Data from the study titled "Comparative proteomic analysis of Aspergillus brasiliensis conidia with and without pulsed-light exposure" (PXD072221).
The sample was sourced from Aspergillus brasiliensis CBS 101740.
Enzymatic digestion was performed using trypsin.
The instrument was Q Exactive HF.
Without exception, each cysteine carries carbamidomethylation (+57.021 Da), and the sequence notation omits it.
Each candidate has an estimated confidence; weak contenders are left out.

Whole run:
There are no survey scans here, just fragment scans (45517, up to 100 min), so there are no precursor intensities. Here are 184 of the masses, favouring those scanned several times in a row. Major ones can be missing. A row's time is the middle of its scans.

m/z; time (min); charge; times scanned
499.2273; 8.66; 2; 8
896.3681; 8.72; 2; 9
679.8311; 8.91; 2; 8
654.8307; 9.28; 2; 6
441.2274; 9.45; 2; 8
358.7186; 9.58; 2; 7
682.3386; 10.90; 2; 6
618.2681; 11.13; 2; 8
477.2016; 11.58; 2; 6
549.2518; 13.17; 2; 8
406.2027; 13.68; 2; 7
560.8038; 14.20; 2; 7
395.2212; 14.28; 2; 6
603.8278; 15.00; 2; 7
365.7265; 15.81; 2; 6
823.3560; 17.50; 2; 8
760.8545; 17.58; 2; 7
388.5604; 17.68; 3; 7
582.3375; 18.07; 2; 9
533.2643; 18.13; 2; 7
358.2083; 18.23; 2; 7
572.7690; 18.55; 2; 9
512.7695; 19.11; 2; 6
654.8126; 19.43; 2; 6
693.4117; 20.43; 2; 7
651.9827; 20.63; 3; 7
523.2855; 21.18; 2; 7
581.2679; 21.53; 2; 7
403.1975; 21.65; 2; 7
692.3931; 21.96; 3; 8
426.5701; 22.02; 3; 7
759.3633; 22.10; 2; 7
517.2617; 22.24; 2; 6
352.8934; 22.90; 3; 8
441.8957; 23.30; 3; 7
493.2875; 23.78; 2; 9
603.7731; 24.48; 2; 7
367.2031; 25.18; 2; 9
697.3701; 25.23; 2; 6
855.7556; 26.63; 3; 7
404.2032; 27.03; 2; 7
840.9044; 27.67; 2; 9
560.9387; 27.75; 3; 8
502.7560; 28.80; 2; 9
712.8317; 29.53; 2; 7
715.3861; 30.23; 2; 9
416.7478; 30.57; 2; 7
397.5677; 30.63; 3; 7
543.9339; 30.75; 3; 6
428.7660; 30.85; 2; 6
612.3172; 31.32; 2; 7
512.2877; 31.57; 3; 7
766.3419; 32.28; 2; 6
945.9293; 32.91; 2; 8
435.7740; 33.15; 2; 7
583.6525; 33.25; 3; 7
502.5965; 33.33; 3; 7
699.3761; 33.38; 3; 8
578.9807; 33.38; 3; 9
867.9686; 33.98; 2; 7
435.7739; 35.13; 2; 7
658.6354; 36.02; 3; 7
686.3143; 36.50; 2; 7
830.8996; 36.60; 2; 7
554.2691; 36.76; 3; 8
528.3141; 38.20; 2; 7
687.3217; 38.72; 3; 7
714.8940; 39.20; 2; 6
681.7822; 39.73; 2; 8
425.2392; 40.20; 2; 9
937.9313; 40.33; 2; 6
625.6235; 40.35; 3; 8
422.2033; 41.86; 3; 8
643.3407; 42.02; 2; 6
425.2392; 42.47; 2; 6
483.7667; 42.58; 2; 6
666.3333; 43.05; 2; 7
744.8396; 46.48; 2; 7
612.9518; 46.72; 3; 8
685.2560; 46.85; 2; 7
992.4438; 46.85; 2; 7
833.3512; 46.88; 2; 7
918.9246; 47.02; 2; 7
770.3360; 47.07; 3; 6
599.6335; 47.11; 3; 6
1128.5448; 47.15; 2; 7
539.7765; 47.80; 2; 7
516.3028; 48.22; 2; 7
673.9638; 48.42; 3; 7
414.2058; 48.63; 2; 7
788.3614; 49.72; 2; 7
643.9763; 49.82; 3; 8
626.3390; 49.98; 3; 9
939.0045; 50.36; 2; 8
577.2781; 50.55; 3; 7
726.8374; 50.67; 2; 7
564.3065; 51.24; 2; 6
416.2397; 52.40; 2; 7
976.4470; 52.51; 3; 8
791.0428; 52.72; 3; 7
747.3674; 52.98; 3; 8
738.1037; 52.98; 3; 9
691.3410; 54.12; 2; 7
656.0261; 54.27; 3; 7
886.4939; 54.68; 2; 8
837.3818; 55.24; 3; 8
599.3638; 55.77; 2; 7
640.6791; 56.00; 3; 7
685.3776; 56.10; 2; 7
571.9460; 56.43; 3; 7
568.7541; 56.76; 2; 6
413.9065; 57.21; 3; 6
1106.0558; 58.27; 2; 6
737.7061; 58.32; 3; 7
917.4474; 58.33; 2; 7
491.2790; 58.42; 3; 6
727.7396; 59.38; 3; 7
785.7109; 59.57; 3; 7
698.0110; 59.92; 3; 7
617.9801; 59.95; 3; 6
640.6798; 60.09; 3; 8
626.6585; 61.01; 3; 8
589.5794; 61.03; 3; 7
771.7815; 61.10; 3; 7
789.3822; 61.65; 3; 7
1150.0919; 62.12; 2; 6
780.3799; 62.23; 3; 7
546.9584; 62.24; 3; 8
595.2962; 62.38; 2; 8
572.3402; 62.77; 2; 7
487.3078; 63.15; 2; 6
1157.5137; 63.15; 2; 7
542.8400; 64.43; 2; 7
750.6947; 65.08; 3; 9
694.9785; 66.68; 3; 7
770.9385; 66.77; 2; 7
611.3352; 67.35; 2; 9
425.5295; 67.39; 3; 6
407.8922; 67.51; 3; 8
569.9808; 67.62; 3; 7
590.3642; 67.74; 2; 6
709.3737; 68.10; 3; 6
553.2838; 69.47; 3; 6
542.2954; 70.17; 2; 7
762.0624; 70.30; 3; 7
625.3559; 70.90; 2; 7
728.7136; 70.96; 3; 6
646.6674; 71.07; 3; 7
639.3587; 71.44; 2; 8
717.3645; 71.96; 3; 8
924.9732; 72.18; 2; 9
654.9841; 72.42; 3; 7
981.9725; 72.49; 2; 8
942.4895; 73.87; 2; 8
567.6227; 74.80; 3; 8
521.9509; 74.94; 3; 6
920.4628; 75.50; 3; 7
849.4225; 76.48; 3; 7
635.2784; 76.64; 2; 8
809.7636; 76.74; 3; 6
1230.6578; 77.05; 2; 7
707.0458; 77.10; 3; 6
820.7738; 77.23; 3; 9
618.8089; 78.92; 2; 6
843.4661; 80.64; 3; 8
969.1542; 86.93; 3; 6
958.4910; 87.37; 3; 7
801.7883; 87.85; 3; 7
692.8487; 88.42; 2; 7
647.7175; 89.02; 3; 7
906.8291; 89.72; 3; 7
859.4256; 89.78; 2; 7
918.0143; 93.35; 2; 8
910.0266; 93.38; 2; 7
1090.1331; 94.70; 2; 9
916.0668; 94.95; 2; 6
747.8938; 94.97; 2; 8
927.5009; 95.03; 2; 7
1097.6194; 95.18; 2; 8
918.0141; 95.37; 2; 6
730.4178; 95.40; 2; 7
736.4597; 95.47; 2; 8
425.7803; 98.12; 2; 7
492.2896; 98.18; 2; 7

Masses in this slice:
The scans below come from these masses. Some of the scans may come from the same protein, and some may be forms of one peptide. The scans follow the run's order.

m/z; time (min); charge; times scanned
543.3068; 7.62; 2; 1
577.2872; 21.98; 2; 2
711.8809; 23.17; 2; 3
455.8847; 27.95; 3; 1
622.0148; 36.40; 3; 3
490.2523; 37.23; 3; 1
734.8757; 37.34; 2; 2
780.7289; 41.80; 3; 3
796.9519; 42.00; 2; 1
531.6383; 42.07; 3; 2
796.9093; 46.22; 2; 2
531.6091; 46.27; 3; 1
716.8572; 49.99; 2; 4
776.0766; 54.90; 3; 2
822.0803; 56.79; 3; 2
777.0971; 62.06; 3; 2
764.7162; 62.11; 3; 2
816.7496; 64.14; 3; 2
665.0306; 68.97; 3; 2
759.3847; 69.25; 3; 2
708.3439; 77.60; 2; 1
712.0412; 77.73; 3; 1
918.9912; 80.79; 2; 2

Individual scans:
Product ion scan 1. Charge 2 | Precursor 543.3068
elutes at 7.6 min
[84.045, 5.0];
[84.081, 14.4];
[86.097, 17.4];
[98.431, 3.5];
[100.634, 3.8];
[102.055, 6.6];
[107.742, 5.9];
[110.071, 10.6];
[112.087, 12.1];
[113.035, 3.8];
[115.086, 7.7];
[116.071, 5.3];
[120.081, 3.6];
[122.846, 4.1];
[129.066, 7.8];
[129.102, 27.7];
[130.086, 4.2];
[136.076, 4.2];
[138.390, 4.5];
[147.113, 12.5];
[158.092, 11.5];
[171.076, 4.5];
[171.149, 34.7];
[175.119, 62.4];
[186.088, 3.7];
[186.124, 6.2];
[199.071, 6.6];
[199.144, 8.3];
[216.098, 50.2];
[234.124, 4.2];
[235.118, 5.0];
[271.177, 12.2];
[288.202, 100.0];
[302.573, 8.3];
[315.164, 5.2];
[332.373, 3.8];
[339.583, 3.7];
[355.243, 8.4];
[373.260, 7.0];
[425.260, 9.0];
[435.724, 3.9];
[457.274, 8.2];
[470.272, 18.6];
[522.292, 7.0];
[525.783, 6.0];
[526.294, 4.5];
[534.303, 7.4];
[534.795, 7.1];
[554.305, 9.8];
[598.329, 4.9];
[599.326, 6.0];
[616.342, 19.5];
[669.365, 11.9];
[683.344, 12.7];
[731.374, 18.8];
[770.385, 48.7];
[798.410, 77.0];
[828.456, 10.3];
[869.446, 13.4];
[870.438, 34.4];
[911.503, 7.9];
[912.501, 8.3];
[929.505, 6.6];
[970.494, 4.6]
Ions assigned:
175.119  y1 +R
288.202  y2 +L
616.342  y5 +QAE
731.374  y6 +D
199.144  b2 +VV
355.243  b3 +R
470.272  b4 +D
598.329  b5 +Q
669.365  b6 +A
798.410  b7 +E
158.092  y1-NH3
271.177  y2-NH3
870.438  y7-NH3
435.724  y7-NH3^2
171.149  a2
534.303  parent-H2O^2
534.795  parent-NH3^2
84.045  E-H2O immonium
86.097  L/I immonium
102.055  E immonium
112.087  R-NH3 immonium
Plausible peptides:
1. VVRDQAELR (almost certain)
Protein: Pyruvate carboxylase (ASPBRDRAFT_127560, A0A1L9UI34)
Probable co-eluting peptide: TNVSEEHLR, charge 2, m/z 542.77; its peaks: b2 216.098, b3 315.164, y3 425.260, y4 554.305, y5 683.344, y7 869.446

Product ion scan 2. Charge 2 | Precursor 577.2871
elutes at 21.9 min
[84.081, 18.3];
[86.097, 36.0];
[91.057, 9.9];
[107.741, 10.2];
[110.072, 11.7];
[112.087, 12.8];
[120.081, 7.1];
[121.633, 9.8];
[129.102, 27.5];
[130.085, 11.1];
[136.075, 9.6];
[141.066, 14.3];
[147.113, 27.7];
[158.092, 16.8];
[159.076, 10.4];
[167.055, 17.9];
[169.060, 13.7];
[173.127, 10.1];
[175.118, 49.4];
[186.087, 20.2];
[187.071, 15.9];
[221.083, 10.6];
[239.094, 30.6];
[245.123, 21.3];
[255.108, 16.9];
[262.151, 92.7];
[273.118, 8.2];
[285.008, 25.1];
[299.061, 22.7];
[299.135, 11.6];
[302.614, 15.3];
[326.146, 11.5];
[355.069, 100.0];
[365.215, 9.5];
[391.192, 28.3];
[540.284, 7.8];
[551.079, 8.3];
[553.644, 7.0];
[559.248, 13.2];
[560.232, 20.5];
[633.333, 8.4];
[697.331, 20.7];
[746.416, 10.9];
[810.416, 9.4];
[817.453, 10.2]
Ions assigned:
147.113  y1 +K
697.331  y5
810.416  y6 +I
186.087  b2 +AN
273.118  b3 +S
129.102  y1-H2O
130.085  y1-NH3
633.333  y5-CH4SO
746.416  y6-CH4SO
817.453  y7-CH4SO
169.060  b2-NH3
255.108  b3-H2O
326.146  b4-H2O
158.092  a2
245.123  a3
84.081  K-NH3 immonium
86.097  L/I immonium
120.081  F immonium
Plausible peptides:
1. ANSAIM(ox)QFQK (highly likely)
Protein: Pyruvate carboxylase (ASPBRDRAFT_127560, A0A1L9UI34)

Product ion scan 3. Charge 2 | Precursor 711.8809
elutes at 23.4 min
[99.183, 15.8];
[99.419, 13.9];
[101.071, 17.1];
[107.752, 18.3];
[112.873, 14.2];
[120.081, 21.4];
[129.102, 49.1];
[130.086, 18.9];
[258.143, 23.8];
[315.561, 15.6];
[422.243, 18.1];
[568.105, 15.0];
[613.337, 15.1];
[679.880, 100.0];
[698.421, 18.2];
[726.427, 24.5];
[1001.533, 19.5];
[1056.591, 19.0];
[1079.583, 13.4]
Ions assigned:
422.243  y3 +FQK
613.337  b6
726.427  b7 +I
1001.533  b9 +M(ox)Q
129.102  y1-H2O
130.086  y1-NH3
258.143  y2-NH3
679.880  parent-CH4SO^2
101.071  Q immonium
120.081  F immonium
Plausible peptides:
1. LRANSAIM(ox)QFQK (highly likely)
Protein: Pyruvate carboxylase (ASPBRDRAFT_127560, A0A1L9UI34)

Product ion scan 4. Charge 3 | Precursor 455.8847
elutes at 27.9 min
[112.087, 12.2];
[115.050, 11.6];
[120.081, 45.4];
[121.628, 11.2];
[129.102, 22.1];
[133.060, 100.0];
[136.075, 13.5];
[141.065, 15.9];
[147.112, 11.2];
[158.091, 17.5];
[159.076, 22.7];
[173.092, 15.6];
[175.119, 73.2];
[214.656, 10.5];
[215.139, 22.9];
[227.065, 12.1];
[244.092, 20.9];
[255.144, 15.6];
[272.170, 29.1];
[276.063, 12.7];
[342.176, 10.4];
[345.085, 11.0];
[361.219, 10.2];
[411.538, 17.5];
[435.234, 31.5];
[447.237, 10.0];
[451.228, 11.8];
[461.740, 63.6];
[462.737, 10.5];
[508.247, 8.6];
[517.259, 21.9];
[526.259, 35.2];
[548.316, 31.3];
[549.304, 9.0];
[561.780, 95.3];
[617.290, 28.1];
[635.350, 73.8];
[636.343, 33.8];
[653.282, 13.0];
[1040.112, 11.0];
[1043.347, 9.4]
Ions assigned:
175.119  y1 +R
451.228  y3 +FE
653.282  y5 +DS
461.740  y7^2 +LR
526.259  y8^2 +E
561.780  y9^2 +A
244.092  b2 +DQ
158.091  y1-NH3
517.259  y8-H2O^2
617.290  y10-NH3^2
227.065  b2-NH3
112.087  R-NH3 immonium
120.081  F immonium
Plausible peptides:
1. DQAELRDSFER (almost certain)
Protein: Pyruvate carboxylase (ASPBRDRAFT_127560, A0A1L9UI34)

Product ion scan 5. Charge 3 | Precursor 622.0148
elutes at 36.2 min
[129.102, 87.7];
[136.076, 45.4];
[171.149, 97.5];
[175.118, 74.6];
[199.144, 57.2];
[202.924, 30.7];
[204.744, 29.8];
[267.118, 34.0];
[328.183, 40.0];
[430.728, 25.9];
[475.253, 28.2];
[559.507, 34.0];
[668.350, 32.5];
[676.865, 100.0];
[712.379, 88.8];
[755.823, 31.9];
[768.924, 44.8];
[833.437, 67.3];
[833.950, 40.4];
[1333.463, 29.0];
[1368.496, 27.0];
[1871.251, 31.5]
Ions assigned:
175.118  y1 +R
676.865  y12^2
712.379  y13^2 +A
768.924  y14^2 +I
833.437  y15^2 +E
199.144  b2 +VV
328.183  b3 +E
668.350  y12-NH3^2
171.149  a2
Plausible peptides:
1. VVEIAPAKDLPADVRDR (highly likely)
Protein: Pyruvate carboxylase (ASPBRDRAFT_127560, A0A1L9UI34)

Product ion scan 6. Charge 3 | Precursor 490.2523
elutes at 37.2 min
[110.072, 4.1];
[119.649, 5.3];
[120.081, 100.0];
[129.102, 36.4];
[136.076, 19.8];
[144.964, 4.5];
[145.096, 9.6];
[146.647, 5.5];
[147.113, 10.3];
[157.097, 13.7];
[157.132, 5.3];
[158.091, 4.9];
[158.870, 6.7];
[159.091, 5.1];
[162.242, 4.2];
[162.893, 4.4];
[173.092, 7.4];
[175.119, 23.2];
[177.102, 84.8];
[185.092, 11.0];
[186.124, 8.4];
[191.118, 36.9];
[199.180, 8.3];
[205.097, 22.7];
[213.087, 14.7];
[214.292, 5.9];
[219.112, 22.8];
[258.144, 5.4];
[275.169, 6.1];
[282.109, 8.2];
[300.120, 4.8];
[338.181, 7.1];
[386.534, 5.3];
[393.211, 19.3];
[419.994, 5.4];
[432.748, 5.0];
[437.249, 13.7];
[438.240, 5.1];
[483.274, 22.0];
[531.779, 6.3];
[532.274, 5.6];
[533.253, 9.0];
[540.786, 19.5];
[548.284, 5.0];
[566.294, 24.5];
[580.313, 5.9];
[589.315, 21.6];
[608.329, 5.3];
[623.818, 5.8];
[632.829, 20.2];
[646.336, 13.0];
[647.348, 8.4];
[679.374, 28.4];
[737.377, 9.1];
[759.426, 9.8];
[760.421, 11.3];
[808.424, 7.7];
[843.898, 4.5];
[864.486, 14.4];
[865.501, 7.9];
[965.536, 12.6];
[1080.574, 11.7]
Ions assigned:
175.119  y1 +R
338.181  y2 +Y
437.249  y3 +V
566.294  y4 +E
679.374  y5 +I
864.486  y7 +GK
432.748  y7^2
965.536  y8 +T
483.274  y8^2
1080.574  y9 +D
540.786  y9^2
589.315  y10^2 +P
393.211  y10^3
632.829  y11^2 +S
205.097  b2 +GF
158.091  y1-NH3
548.284  y4-H2O
531.779  y9-H2O^2
532.274  y9-NH3^2
580.313  y10-H2O^2
623.818  y11-H2O^2
177.102  a2
157.097  int SP-CO
185.092  int SP
186.124  int GK
213.087  int PD
282.109  int SPD-H2O
300.120  int SPD
120.081  F immonium
136.076  Y immonium
Plausible peptides:
1. GFSPDTGKIEVYR (almost certain)
Protein: Pyruvate carboxylase (ASPBRDRAFT_127560, A0A1L9UI34)

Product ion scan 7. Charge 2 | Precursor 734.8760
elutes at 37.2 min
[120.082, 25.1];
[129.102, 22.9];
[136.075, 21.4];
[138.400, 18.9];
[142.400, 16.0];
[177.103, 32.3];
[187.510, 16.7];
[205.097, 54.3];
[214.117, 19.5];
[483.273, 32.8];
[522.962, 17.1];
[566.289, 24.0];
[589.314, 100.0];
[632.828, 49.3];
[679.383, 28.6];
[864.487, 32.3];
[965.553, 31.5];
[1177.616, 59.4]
The same neutral mass as scan 6, at another charge and at about the same time. The peaks in common include scan 6's b2, y4, y5, y7, y8, y8^2, y10^2 and y11^2.
Ions assigned:
566.289  y4
679.383  y5 +I
864.487  y7 +GK
965.553  y8 +T
483.273  y8^2
1177.616  y10 +PD
589.314  y10^2
632.828  y11^2 +S
205.097  b2 +GF
177.103  a2
120.082  F immonium
136.075  Y immonium
Plausible peptides:
1. GFSPDTGKIEVYR (almost certain)
Protein: Pyruvate carboxylase (ASPBRDRAFT_127560, A0A1L9UI34)

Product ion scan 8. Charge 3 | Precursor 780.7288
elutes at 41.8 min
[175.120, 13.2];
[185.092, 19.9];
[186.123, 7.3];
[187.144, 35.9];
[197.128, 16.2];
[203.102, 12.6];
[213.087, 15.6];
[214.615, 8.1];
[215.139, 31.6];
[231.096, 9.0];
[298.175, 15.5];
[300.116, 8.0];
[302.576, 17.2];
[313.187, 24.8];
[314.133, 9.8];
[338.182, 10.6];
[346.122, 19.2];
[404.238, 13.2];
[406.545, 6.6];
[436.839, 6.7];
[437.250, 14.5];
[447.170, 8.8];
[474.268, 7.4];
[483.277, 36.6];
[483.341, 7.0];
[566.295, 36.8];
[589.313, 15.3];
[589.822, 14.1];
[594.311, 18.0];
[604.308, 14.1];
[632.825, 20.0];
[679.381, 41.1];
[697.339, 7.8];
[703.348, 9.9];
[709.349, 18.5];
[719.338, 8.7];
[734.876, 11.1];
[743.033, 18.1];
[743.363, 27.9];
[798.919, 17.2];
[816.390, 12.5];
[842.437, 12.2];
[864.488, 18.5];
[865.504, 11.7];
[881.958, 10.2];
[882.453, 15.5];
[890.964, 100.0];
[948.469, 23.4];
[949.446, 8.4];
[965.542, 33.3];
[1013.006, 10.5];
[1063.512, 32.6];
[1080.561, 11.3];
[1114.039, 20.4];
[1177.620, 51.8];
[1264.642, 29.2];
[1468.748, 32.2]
Relative to scan 7, the neutral mass is about 871.43 Da heavier. Recurring here: that scan's y4, y5, y7, y8, y8^2, y10, y10^2 and y11^2.
Ions assigned:
175.120  y1 +R
338.182  y2 +Y
437.250  y3 +V
566.295  y4 +E
679.381  y5 +I
404.238  y6^2 +K
864.488  y7 +G
965.542  y8 +T
483.277  y8^2
1080.561  y9 +D
1177.620  y10 +P
589.313  y10^2
1264.642  y11 +S
632.825  y11^2
1468.748  y13 +GF
734.876  y13^2
798.919  y14^2 +K
842.437  y15^2 +S
890.964  y16^2 +P
948.469  y17^2 +D
1013.006  y18^2 +E
1063.512  y19^2 +T
709.349  y19^3
1114.039  y20^2 +T
743.033  y20^3
215.139  b2 +IT
474.268  y8-H2O^2
881.958  y16-H2O^2
882.453  y16-NH3^2
197.128  b2-H2O
298.175  b3-H2O
187.144  a2
185.092  int PS
186.123  int KG
203.102  int TT
213.087  int DP
231.096  int TE
300.116  int DPS
313.187  int PSK
314.133  int PDT
346.122  int TED
447.170  int TTED
604.308  int PSKGFS
743.363  y20^3 isotope
Plausible peptides:
1. ITTEDPSKGFSPDTGKIEVYR (almost certain)
Protein: Pyruvate carboxylase (ASPBRDRAFT_127560, A0A1L9UI34)

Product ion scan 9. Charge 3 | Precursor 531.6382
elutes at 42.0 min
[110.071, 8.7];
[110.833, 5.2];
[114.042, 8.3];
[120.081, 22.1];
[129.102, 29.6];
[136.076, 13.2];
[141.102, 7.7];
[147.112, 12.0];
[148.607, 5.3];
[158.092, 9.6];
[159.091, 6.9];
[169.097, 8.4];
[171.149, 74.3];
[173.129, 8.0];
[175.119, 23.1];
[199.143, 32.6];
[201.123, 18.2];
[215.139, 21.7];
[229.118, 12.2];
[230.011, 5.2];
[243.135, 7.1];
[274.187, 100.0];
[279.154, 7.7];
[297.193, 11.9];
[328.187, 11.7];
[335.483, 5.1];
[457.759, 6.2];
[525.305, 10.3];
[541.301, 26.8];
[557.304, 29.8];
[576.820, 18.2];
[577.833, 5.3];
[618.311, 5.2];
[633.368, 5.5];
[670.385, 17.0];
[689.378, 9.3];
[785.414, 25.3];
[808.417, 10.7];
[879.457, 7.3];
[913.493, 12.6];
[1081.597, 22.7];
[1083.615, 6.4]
Relative to scan 5, the neutral mass is about 271.13 Da lighter. The peaks in common include that scan's b2, b3 and y1. Moved by the same mass, divided by the ion's charge: scan 5's y12^2 to 541.301 (y10^2 here), y13^2 to 576.820 (y11^2 here), y14^2 to 633.368 (y12^2 here).
Ions assigned:
175.119  y1 +R
274.187  y2 +V
557.304  y5 +PAD
279.154  y5^2
670.385  y6 +L
785.414  y7 +D
1081.597  y10 +PAK
541.301  y10^2
576.820  y11^2 +A
633.368  y12^2 +I
199.143  b2 +VV
328.187  b3 +E
158.092  y1-NH3
689.378  y13-NH3^2
171.149  a2
141.102  int AP-CO
169.097  int AP
201.123  int VE-CO
215.139  int EI-CO
229.118  int VE
243.135  int EI
297.193  int PAK
525.305  int PAKDL
Plausible peptides:
1. VVEIAPAKDLPADVR (almost certain)
Protein: Pyruvate carboxylase (ASPBRDRAFT_127560, A0A1L9UI34)

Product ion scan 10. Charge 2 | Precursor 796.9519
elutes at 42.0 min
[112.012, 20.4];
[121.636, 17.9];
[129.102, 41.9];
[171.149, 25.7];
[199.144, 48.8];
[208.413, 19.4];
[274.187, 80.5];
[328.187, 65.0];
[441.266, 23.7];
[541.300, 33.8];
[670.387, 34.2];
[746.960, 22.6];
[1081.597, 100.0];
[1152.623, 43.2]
Same neutral mass as scan 9, at another charge and at about the same time. The peaks in common include scan 9's b2, b3, y2, y6, y10 and y10^2.
Ions assigned:
274.187  y2 +VR
670.387  y6
1081.597  y10
541.300  y10^2
1152.623  y11 +A
199.144  b2 +VV
328.187  b3 +E
441.266  b4 +I
171.149  a2
Plausible peptides:
1. VVEIAPAKDLPADVR (highly likely)
Protein: Pyruvate carboxylase (ASPBRDRAFT_127560, A0A1L9UI34)

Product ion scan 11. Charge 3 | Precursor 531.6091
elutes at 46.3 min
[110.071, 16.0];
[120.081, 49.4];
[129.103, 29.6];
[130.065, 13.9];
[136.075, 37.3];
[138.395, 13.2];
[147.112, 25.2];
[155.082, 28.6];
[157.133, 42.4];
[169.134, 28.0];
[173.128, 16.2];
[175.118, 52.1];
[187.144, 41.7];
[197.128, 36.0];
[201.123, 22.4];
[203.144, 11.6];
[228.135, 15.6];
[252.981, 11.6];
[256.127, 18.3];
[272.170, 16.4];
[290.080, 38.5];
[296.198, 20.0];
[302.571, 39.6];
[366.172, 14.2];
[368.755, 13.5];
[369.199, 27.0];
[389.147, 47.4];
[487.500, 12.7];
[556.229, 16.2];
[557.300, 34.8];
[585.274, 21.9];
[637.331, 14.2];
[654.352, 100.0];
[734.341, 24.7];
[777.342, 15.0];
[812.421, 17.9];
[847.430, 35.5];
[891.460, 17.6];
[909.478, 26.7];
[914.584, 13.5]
Ions assigned:
175.118  y1 +R
557.300  y5
654.352  y6 +P
812.421  y8 +GT
909.478  y9 +P
290.080  b2 +CE
389.147  b3 +V
585.274  b5 +PV
637.331  y6-NH3
369.199  y7-H2O^2
891.460  y9-H2O
256.127  int PGT
296.198  int VPV
Plausible peptides:
1. CEVPVVPGTPGPVER (almost certain)
Protein: Pyruvate carboxylase (ASPBRDRAFT_127560, A0A1L9UI34)

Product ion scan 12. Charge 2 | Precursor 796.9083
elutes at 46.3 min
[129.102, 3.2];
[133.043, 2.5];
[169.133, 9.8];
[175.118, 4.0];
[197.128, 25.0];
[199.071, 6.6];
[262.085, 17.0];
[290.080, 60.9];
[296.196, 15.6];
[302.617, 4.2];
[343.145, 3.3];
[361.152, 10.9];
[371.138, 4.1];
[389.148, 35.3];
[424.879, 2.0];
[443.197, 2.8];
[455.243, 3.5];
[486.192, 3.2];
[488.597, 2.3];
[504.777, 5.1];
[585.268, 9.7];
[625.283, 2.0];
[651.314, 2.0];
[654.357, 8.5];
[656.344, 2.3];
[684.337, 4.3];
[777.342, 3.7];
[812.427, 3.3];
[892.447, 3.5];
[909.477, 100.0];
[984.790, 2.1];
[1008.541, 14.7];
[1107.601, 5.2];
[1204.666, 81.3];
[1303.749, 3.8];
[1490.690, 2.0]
The same neutral mass as scan 11, at another charge and at about the same time. Recurring here: scan 11's b2, b3, b5, y1, y6, y8 and y9.
Ions assigned:
175.118  y1 +R
654.357  y6
812.427  y8 +GT
909.477  y9 +P
455.243  y9^2
1008.541  y10 +V
504.777  y10^2
1107.601  y11 +V
1204.666  y12 +P
1303.749  y13 +V
290.080  b2 +CE
389.148  b3 +V
585.268  b5 +PV
684.337  b6 +V
892.447  y9-NH3
371.138  b3-H2O
133.043  a1
262.085  a2
361.152  a3
656.344  a6
169.133  int VP-CO
197.128  int VP
296.196  int VPV
Plausible peptides:
1. CEVPVVPGTPGPVER (almost certain)
Protein: Pyruvate carboxylase (ASPBRDRAFT_127560, A0A1L9UI34)

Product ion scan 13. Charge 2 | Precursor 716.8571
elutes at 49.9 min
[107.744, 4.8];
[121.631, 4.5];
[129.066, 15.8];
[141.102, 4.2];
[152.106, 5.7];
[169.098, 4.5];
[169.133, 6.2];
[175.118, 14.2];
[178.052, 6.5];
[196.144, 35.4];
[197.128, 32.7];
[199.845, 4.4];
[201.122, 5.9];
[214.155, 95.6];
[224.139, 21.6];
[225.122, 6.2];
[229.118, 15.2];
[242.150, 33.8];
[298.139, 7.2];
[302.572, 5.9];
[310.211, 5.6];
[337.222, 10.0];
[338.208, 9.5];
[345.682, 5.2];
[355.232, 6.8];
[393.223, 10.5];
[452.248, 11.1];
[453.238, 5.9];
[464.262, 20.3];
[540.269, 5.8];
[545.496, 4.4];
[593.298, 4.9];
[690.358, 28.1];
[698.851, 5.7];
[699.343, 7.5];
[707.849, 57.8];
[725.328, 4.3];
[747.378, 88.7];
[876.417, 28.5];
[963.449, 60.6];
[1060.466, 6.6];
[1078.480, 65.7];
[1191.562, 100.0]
Ions assigned:
175.118  y1 +R
393.223  y3 +FA
464.262  y4 +A
593.298  y5 +E
690.358  y6 +P
345.682  y6^2
747.378  y7 +G
876.417  y8 +E
963.449  y9 +S
1078.480  y10 +D
1191.562  y11 +L
242.150  b2 +QI
355.232  b3 +L
1060.466  y10-H2O
224.139  b2-H2O
225.122  b2-NH3
337.222  b3-H2O
338.208  b3-NH3
452.248  b4-H2O
453.238  b4-NH3
540.269  b5-NH3
214.155  a2
707.849  parent-H2O^2
201.122  int LD-CO
229.118  int LD
298.139  int PEA
Plausible peptides:
1. QILDSEGPEAFAR (almost certain)
Protein: Pyruvate carboxylase (ASPBRDRAFT_127560, A0A1L9UI34)

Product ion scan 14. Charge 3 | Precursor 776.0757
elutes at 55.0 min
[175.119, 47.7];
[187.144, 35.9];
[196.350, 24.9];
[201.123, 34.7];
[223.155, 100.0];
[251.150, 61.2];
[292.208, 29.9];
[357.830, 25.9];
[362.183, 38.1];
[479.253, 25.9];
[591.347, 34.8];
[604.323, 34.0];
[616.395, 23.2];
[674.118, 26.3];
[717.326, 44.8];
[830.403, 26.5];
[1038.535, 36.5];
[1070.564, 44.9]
Ions assigned:
175.119  y1 +R
1070.564  y9
604.323  y10^2 +H
1038.535  y18^2
251.150  b2 +HI
479.253  b4 +EV
362.183  b3-H2O
223.155  a2
Plausible peptides:
1. HIEVQLLGDNHGNVVHLFER (highly likely)
Protein: Pyruvate carboxylase (ASPBRDRAFT_127560, A0A1L9UI34)

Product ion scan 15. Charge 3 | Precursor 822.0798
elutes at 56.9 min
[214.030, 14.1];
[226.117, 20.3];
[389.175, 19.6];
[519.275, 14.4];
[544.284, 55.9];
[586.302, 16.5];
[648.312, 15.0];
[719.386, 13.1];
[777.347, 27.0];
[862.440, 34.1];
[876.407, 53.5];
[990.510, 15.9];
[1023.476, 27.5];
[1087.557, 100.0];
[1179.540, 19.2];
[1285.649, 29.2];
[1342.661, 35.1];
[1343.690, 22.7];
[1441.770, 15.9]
Ions assigned:
519.275  y5
648.312  y6 +E
862.440  y8 +TI
990.510  y9 +Q
1087.557  y10 +P
544.284  y10^2
1285.649  y12 +PT
1342.661  y13 +G
1441.770  y14 +V
777.347  b7
389.175  b7^2
876.407  b8 +V
1023.476  b9 +F
586.302  y11-NH3^2
226.117  int PQ
Plausible peptides:
1. KVEESGM(ox)VFVGPTPQTIESLGDK (highly likely)
Protein: Pyruvate carboxylase (ASPBRDRAFT_127560, A0A1L9UI34)

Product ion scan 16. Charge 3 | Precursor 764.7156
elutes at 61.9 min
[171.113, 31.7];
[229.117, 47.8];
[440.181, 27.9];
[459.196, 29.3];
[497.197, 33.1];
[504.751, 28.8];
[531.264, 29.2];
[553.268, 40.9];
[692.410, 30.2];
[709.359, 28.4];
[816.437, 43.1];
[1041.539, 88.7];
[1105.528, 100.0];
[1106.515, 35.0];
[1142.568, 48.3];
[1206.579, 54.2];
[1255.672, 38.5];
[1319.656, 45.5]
Ions assigned:
1105.528  y9
553.268  y9^2
1206.579  y10 +T
1319.656  y11 +I
229.117  b2 +LD
440.181  b5-NH3
497.197  b6-NH3
Plausible peptides:
1. LDGGNGFAGAIITPHYDSM(ox)LVK (highly likely)
Protein: Pyruvate carboxylase (ASPBRDRAFT_127560, A0A1L9UI34)

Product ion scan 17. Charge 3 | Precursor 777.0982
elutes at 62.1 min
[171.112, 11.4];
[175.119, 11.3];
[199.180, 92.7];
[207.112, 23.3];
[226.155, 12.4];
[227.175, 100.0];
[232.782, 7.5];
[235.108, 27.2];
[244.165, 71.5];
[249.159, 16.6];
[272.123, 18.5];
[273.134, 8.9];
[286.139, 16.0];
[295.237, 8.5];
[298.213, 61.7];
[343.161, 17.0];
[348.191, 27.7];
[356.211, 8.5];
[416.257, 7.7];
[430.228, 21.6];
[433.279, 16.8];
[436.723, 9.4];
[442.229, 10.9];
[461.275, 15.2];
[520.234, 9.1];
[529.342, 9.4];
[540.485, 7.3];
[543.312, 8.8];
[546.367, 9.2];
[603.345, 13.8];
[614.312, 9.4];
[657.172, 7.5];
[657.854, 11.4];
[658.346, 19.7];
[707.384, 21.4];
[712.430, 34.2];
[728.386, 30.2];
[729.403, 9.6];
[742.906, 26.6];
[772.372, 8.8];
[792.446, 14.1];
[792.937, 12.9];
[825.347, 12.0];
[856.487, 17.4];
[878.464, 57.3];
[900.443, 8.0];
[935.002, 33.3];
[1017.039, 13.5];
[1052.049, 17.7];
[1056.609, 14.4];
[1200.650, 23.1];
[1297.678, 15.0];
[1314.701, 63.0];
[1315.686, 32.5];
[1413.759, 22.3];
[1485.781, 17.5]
Ions assigned:
244.165  y2 +PK
430.228  y4 +GE
543.312  y5 +I
728.386  y7 +GQ
856.487  y8 +K
1056.609  y10 +SI
1200.650  y12 +GS
1314.701  y13 +N
657.854  y13^2
1413.759  y14 +V
707.384  y14^2
742.906  y15^2 +A
792.446  y16^2 +V
878.464  y18^2 +GD
935.002  y19^2 +L
1052.049  y21^2 +AY
227.175  b2 +LL
298.213  b3 +A
461.275  b4 +Y
226.155  y2-H2O
1297.678  y13-NH3
792.937  b16-NH3^2
199.180  a2
433.279  a4
171.112  int LG
207.112  int AY-CO
235.108  int AY
272.123  int GDV
286.139  int LGD
343.161  int GDVA
348.191  int LAY
Plausible peptides:
1. LLAYLGDVAVNGSSIKGQIGEPK (almost certain)
Protein: Pyruvate carboxylase (ASPBRDRAFT_127560, A0A1L9UI34)

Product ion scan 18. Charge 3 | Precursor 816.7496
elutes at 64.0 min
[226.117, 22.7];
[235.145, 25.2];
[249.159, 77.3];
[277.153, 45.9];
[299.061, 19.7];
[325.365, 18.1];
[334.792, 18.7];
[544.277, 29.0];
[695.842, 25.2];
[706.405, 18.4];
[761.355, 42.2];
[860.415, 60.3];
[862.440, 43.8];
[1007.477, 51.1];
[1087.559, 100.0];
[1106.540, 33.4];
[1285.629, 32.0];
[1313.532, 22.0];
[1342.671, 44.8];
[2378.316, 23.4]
Compared with scan 15, this peptide measures about 15.99 Da lighter. Shared peaks include that scan's y8, y10, y10^2, y12 and y13. Moved by the same mass: that scan's b7 to 761.355, b8 to 860.415, b9 to 1007.477.
Ions assigned:
862.440  y8
1087.559  y10 +PQ
544.277  y10^2
1285.629  y12 +PT
1342.671  y13 +G
761.355  b7
860.415  b8 +V
1007.477  b9 +F
1106.540  b10 +V
226.117  int PQ
Plausible peptides:
1. KVEESGMVFVGPTPQTIESLGDK (highly likely)
Protein: Pyruvate carboxylase (ASPBRDRAFT_127560, A0A1L9UI34)

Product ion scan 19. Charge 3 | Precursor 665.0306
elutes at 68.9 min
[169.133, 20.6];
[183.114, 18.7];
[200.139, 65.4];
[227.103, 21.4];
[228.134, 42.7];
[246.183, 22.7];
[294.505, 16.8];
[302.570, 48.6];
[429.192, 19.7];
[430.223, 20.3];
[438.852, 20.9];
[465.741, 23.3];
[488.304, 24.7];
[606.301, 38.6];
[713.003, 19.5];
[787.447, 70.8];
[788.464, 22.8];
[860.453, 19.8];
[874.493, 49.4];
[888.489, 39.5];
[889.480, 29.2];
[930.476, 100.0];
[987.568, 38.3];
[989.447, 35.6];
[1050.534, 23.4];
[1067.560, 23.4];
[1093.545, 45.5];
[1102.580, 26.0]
Ions assigned:
246.183  y2 +VK
488.304  y4 +EI
787.447  y7 +AID
606.301  b5
430.223  b8^2 +PVG
930.476  b9 +A
465.741  b9^2
1093.545  b10 +Y
228.134  int VGA
Plausible peptides:
1. RGQYTPVGAYLAIDEIVK (highly likely)
Protein: Pyruvate carboxylase (ASPBRDRAFT_127560, A0A1L9UI34)

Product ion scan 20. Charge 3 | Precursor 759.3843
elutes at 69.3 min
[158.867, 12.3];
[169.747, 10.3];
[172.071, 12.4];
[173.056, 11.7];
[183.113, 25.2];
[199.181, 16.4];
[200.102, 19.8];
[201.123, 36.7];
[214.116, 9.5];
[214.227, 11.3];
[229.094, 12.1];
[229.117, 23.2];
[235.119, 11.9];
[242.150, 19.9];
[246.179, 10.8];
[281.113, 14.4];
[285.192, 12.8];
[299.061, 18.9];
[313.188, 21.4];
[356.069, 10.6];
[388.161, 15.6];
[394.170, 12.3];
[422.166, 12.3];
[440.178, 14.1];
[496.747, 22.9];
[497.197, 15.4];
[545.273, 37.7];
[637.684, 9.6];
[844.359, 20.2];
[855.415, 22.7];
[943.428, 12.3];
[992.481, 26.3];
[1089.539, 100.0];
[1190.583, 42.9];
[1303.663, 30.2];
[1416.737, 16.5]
Against scan 16, this peptide measures about 15.99 Da lighter. Recurring here: scan 16's b2. Moved by the same mass, divided by the ion's charge: scan 16's y9 to 1089.539, y9^2 to 545.273, y10 to 1190.583, y11 to 1303.663.
Ions assigned:
246.179  y2 +VK
855.415  y7
992.481  y8 +H
496.747  y8^2
1089.539  y9 +P
545.273  y9^2
1190.583  y10 +T
1303.663  y11 +I
1416.737  y12 +I
229.117  b2 +LD
440.178  b5-NH3
497.197  b6-NH3
201.123  a2
172.071  int GN
173.056  int DG
200.102  int AGA
229.094  int GGN
235.119  int PH
242.150  int GAI
313.188  int AGAI
Plausible peptides:
1. LDGGNGFAGAIITPHYDSMLVK (highly likely)
Protein: Pyruvate carboxylase (ASPBRDRAFT_127560, A0A1L9UI34)

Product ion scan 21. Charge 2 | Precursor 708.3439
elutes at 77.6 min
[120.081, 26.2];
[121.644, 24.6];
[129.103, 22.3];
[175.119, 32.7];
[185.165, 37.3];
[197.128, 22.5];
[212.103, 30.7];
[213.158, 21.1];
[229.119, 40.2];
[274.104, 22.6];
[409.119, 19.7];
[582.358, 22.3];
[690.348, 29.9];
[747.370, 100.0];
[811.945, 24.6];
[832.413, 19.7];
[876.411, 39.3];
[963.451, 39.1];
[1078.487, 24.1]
Against scan 13, this peptide measures about 17.03 Da lighter. Recurring here: scan 13's y1, y6, y7, y8, y9 and y10.
Ions assigned:
175.119  y1 +R
690.348  y6
747.370  y7 +G
876.411  y8 +E
963.451  y9 +S
1078.487  y10 +D
197.128  a2
229.119  int LD
274.104  int SEG
120.081  F immonium
Plausible peptides:
1. (pyro)-QILDSEGPEAFAR (almost certain)
Protein: Pyruvate carboxylase (ASPBRDRAFT_127560, A0A1L9UI34)

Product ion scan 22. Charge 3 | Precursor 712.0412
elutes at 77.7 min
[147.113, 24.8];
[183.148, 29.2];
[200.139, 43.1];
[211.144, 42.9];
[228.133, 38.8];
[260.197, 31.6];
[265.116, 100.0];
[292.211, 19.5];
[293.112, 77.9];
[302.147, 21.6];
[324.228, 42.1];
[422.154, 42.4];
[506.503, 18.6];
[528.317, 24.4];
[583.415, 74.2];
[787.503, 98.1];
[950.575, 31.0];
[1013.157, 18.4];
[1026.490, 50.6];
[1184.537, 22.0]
Ions assigned:
147.113  y1 +K
260.197  y2 +I
583.415  y5 +PII
292.211  y5^2
787.503  y7 +GF
950.575  y8 +Y
293.112  b2 +YE
422.154  b3 +E
1184.537  b10
265.116  a2
183.148  int PI-CO
200.139  int KA
211.144  int PI
302.147  int GFP
324.228  int PII
Plausible peptides:
1. YEEVKAFTDTYGFPIIIK (highly likely)
Protein: Pyruvate carboxylase (ASPBRDRAFT_127560, A0A1L9UI34)

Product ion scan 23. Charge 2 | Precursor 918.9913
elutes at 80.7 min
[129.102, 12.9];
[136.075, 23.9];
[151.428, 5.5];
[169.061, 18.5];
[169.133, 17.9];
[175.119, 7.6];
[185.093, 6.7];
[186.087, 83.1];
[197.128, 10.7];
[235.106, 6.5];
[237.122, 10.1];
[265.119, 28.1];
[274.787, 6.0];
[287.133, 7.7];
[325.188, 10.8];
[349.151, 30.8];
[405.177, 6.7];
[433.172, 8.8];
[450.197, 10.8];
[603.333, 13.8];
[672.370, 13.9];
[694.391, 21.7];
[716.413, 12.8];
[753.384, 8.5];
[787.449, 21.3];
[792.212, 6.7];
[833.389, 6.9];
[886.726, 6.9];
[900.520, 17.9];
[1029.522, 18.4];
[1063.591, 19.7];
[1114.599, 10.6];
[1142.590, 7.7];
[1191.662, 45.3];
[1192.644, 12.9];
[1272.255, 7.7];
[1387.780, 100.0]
Ions assigned:
603.333  y5
716.413  y6 +I
787.449  y7 +A
1063.591  y9 +YL
1191.662  y11 +GA
1387.780  y13 +PV
694.391  y13^2
186.087  b2 +GQ
349.151  b3 +Y
450.197  b4 +T
129.102  y1-H2O
169.061  b2-NH3
433.172  b4-NH3
169.133  int PV-CO
197.128  int PV
235.106  int AY
237.122  int YT-CO
265.119  int YT
325.188  int PVGA
136.075  Y immonium
Plausible peptides:
1. GQYTPVGAYLAIDEIVK (almost certain)
Protein: Pyruvate carboxylase (ASPBRDRAFT_127560, A0A1L9UI34)

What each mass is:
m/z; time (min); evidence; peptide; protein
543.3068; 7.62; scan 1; VVRDQAELR; Pyruvate carboxylase (A0A1L9UI34)
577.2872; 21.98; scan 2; ANSAIM(ox)QFQK; Pyruvate carboxylase (A0A1L9UI34)
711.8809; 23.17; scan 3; LRANSAIM(ox)QFQK; Pyruvate carboxylase (A0A1L9UI34)
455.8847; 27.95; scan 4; DQAELRDSFER; Pyruvate carboxylase (A0A1L9UI34)
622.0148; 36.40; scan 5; VVEIAPAKDLPADVRDR; Pyruvate carboxylase (A0A1L9UI34)
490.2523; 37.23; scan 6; GFSPDTGKIEVYR; Pyruvate carboxylase (A0A1L9UI34)
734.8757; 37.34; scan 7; GFSPDTGKIEVYR; Pyruvate carboxylase (A0A1L9UI34)
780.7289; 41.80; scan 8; ITTEDPSKGFSPDTGKIEVYR; Pyruvate carboxylase (A0A1L9UI34)
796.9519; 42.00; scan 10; VVEIAPAKDLPADVR; Pyruvate carboxylase (A0A1L9UI34)
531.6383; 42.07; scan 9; VVEIAPAKDLPADVR; Pyruvate carboxylase (A0A1L9UI34)
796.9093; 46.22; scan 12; CEVPVVPGTPGPVER; Pyruvate carboxylase (A0A1L9UI34)
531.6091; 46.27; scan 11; CEVPVVPGTPGPVER; Pyruvate carboxylase (A0A1L9UI34)
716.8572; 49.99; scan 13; QILDSEGPEAFAR; Pyruvate carboxylase (A0A1L9UI34)
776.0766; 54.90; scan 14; HIEVQLLGDNHGNVVHLFER; Pyruvate carboxylase (A0A1L9UI34)
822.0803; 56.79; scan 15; KVEESGM(ox)VFVGPTPQTIESLGDK; Pyruvate carboxylase (A0A1L9UI34)
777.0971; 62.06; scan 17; LLAYLGDVAVNGSSIKGQIGEPK; Pyruvate carboxylase (A0A1L9UI34)
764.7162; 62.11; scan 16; LDGGNGFAGAIITPHYDSM(ox)LVK; Pyruvate carboxylase (A0A1L9UI34)
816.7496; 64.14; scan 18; KVEESGMVFVGPTPQTIESLGDK; Pyruvate carboxylase (A0A1L9UI34)
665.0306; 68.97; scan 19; RGQYTPVGAYLAIDEIVK; Pyruvate carboxylase (A0A1L9UI34)
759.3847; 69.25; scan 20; LDGGNGFAGAIITPHYDSMLVK; Pyruvate carboxylase (A0A1L9UI34)
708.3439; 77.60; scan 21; (pyro)-QILDSEGPEAFAR; Pyruvate carboxylase (A0A1L9UI34)
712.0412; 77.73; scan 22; YEEVKAFTDTYGFPIIIK; Pyruvate carboxylase (A0A1L9UI34)
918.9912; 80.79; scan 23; GQYTPVGAYLAIDEIVK; Pyruvate carboxylase (A0A1L9UI34)

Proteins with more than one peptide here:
- Scans 1, 2, 3, 4, 5, 6, 7, 8, 9, 10, 11, 12, 13, 14, 15, 16, 17, 18, 19, 20, 21, 22 and 23: 17 peptides of Pyruvate carboxylase (ASPBRDRAFT_127560, A0A1L9UI34). These scans cover residues 32-43, 93-110, 136-158, 168-200, 212-225, 250-269, 280-296, 384-404, 413-434, 506-528 and 558-570 of its 1192 residues.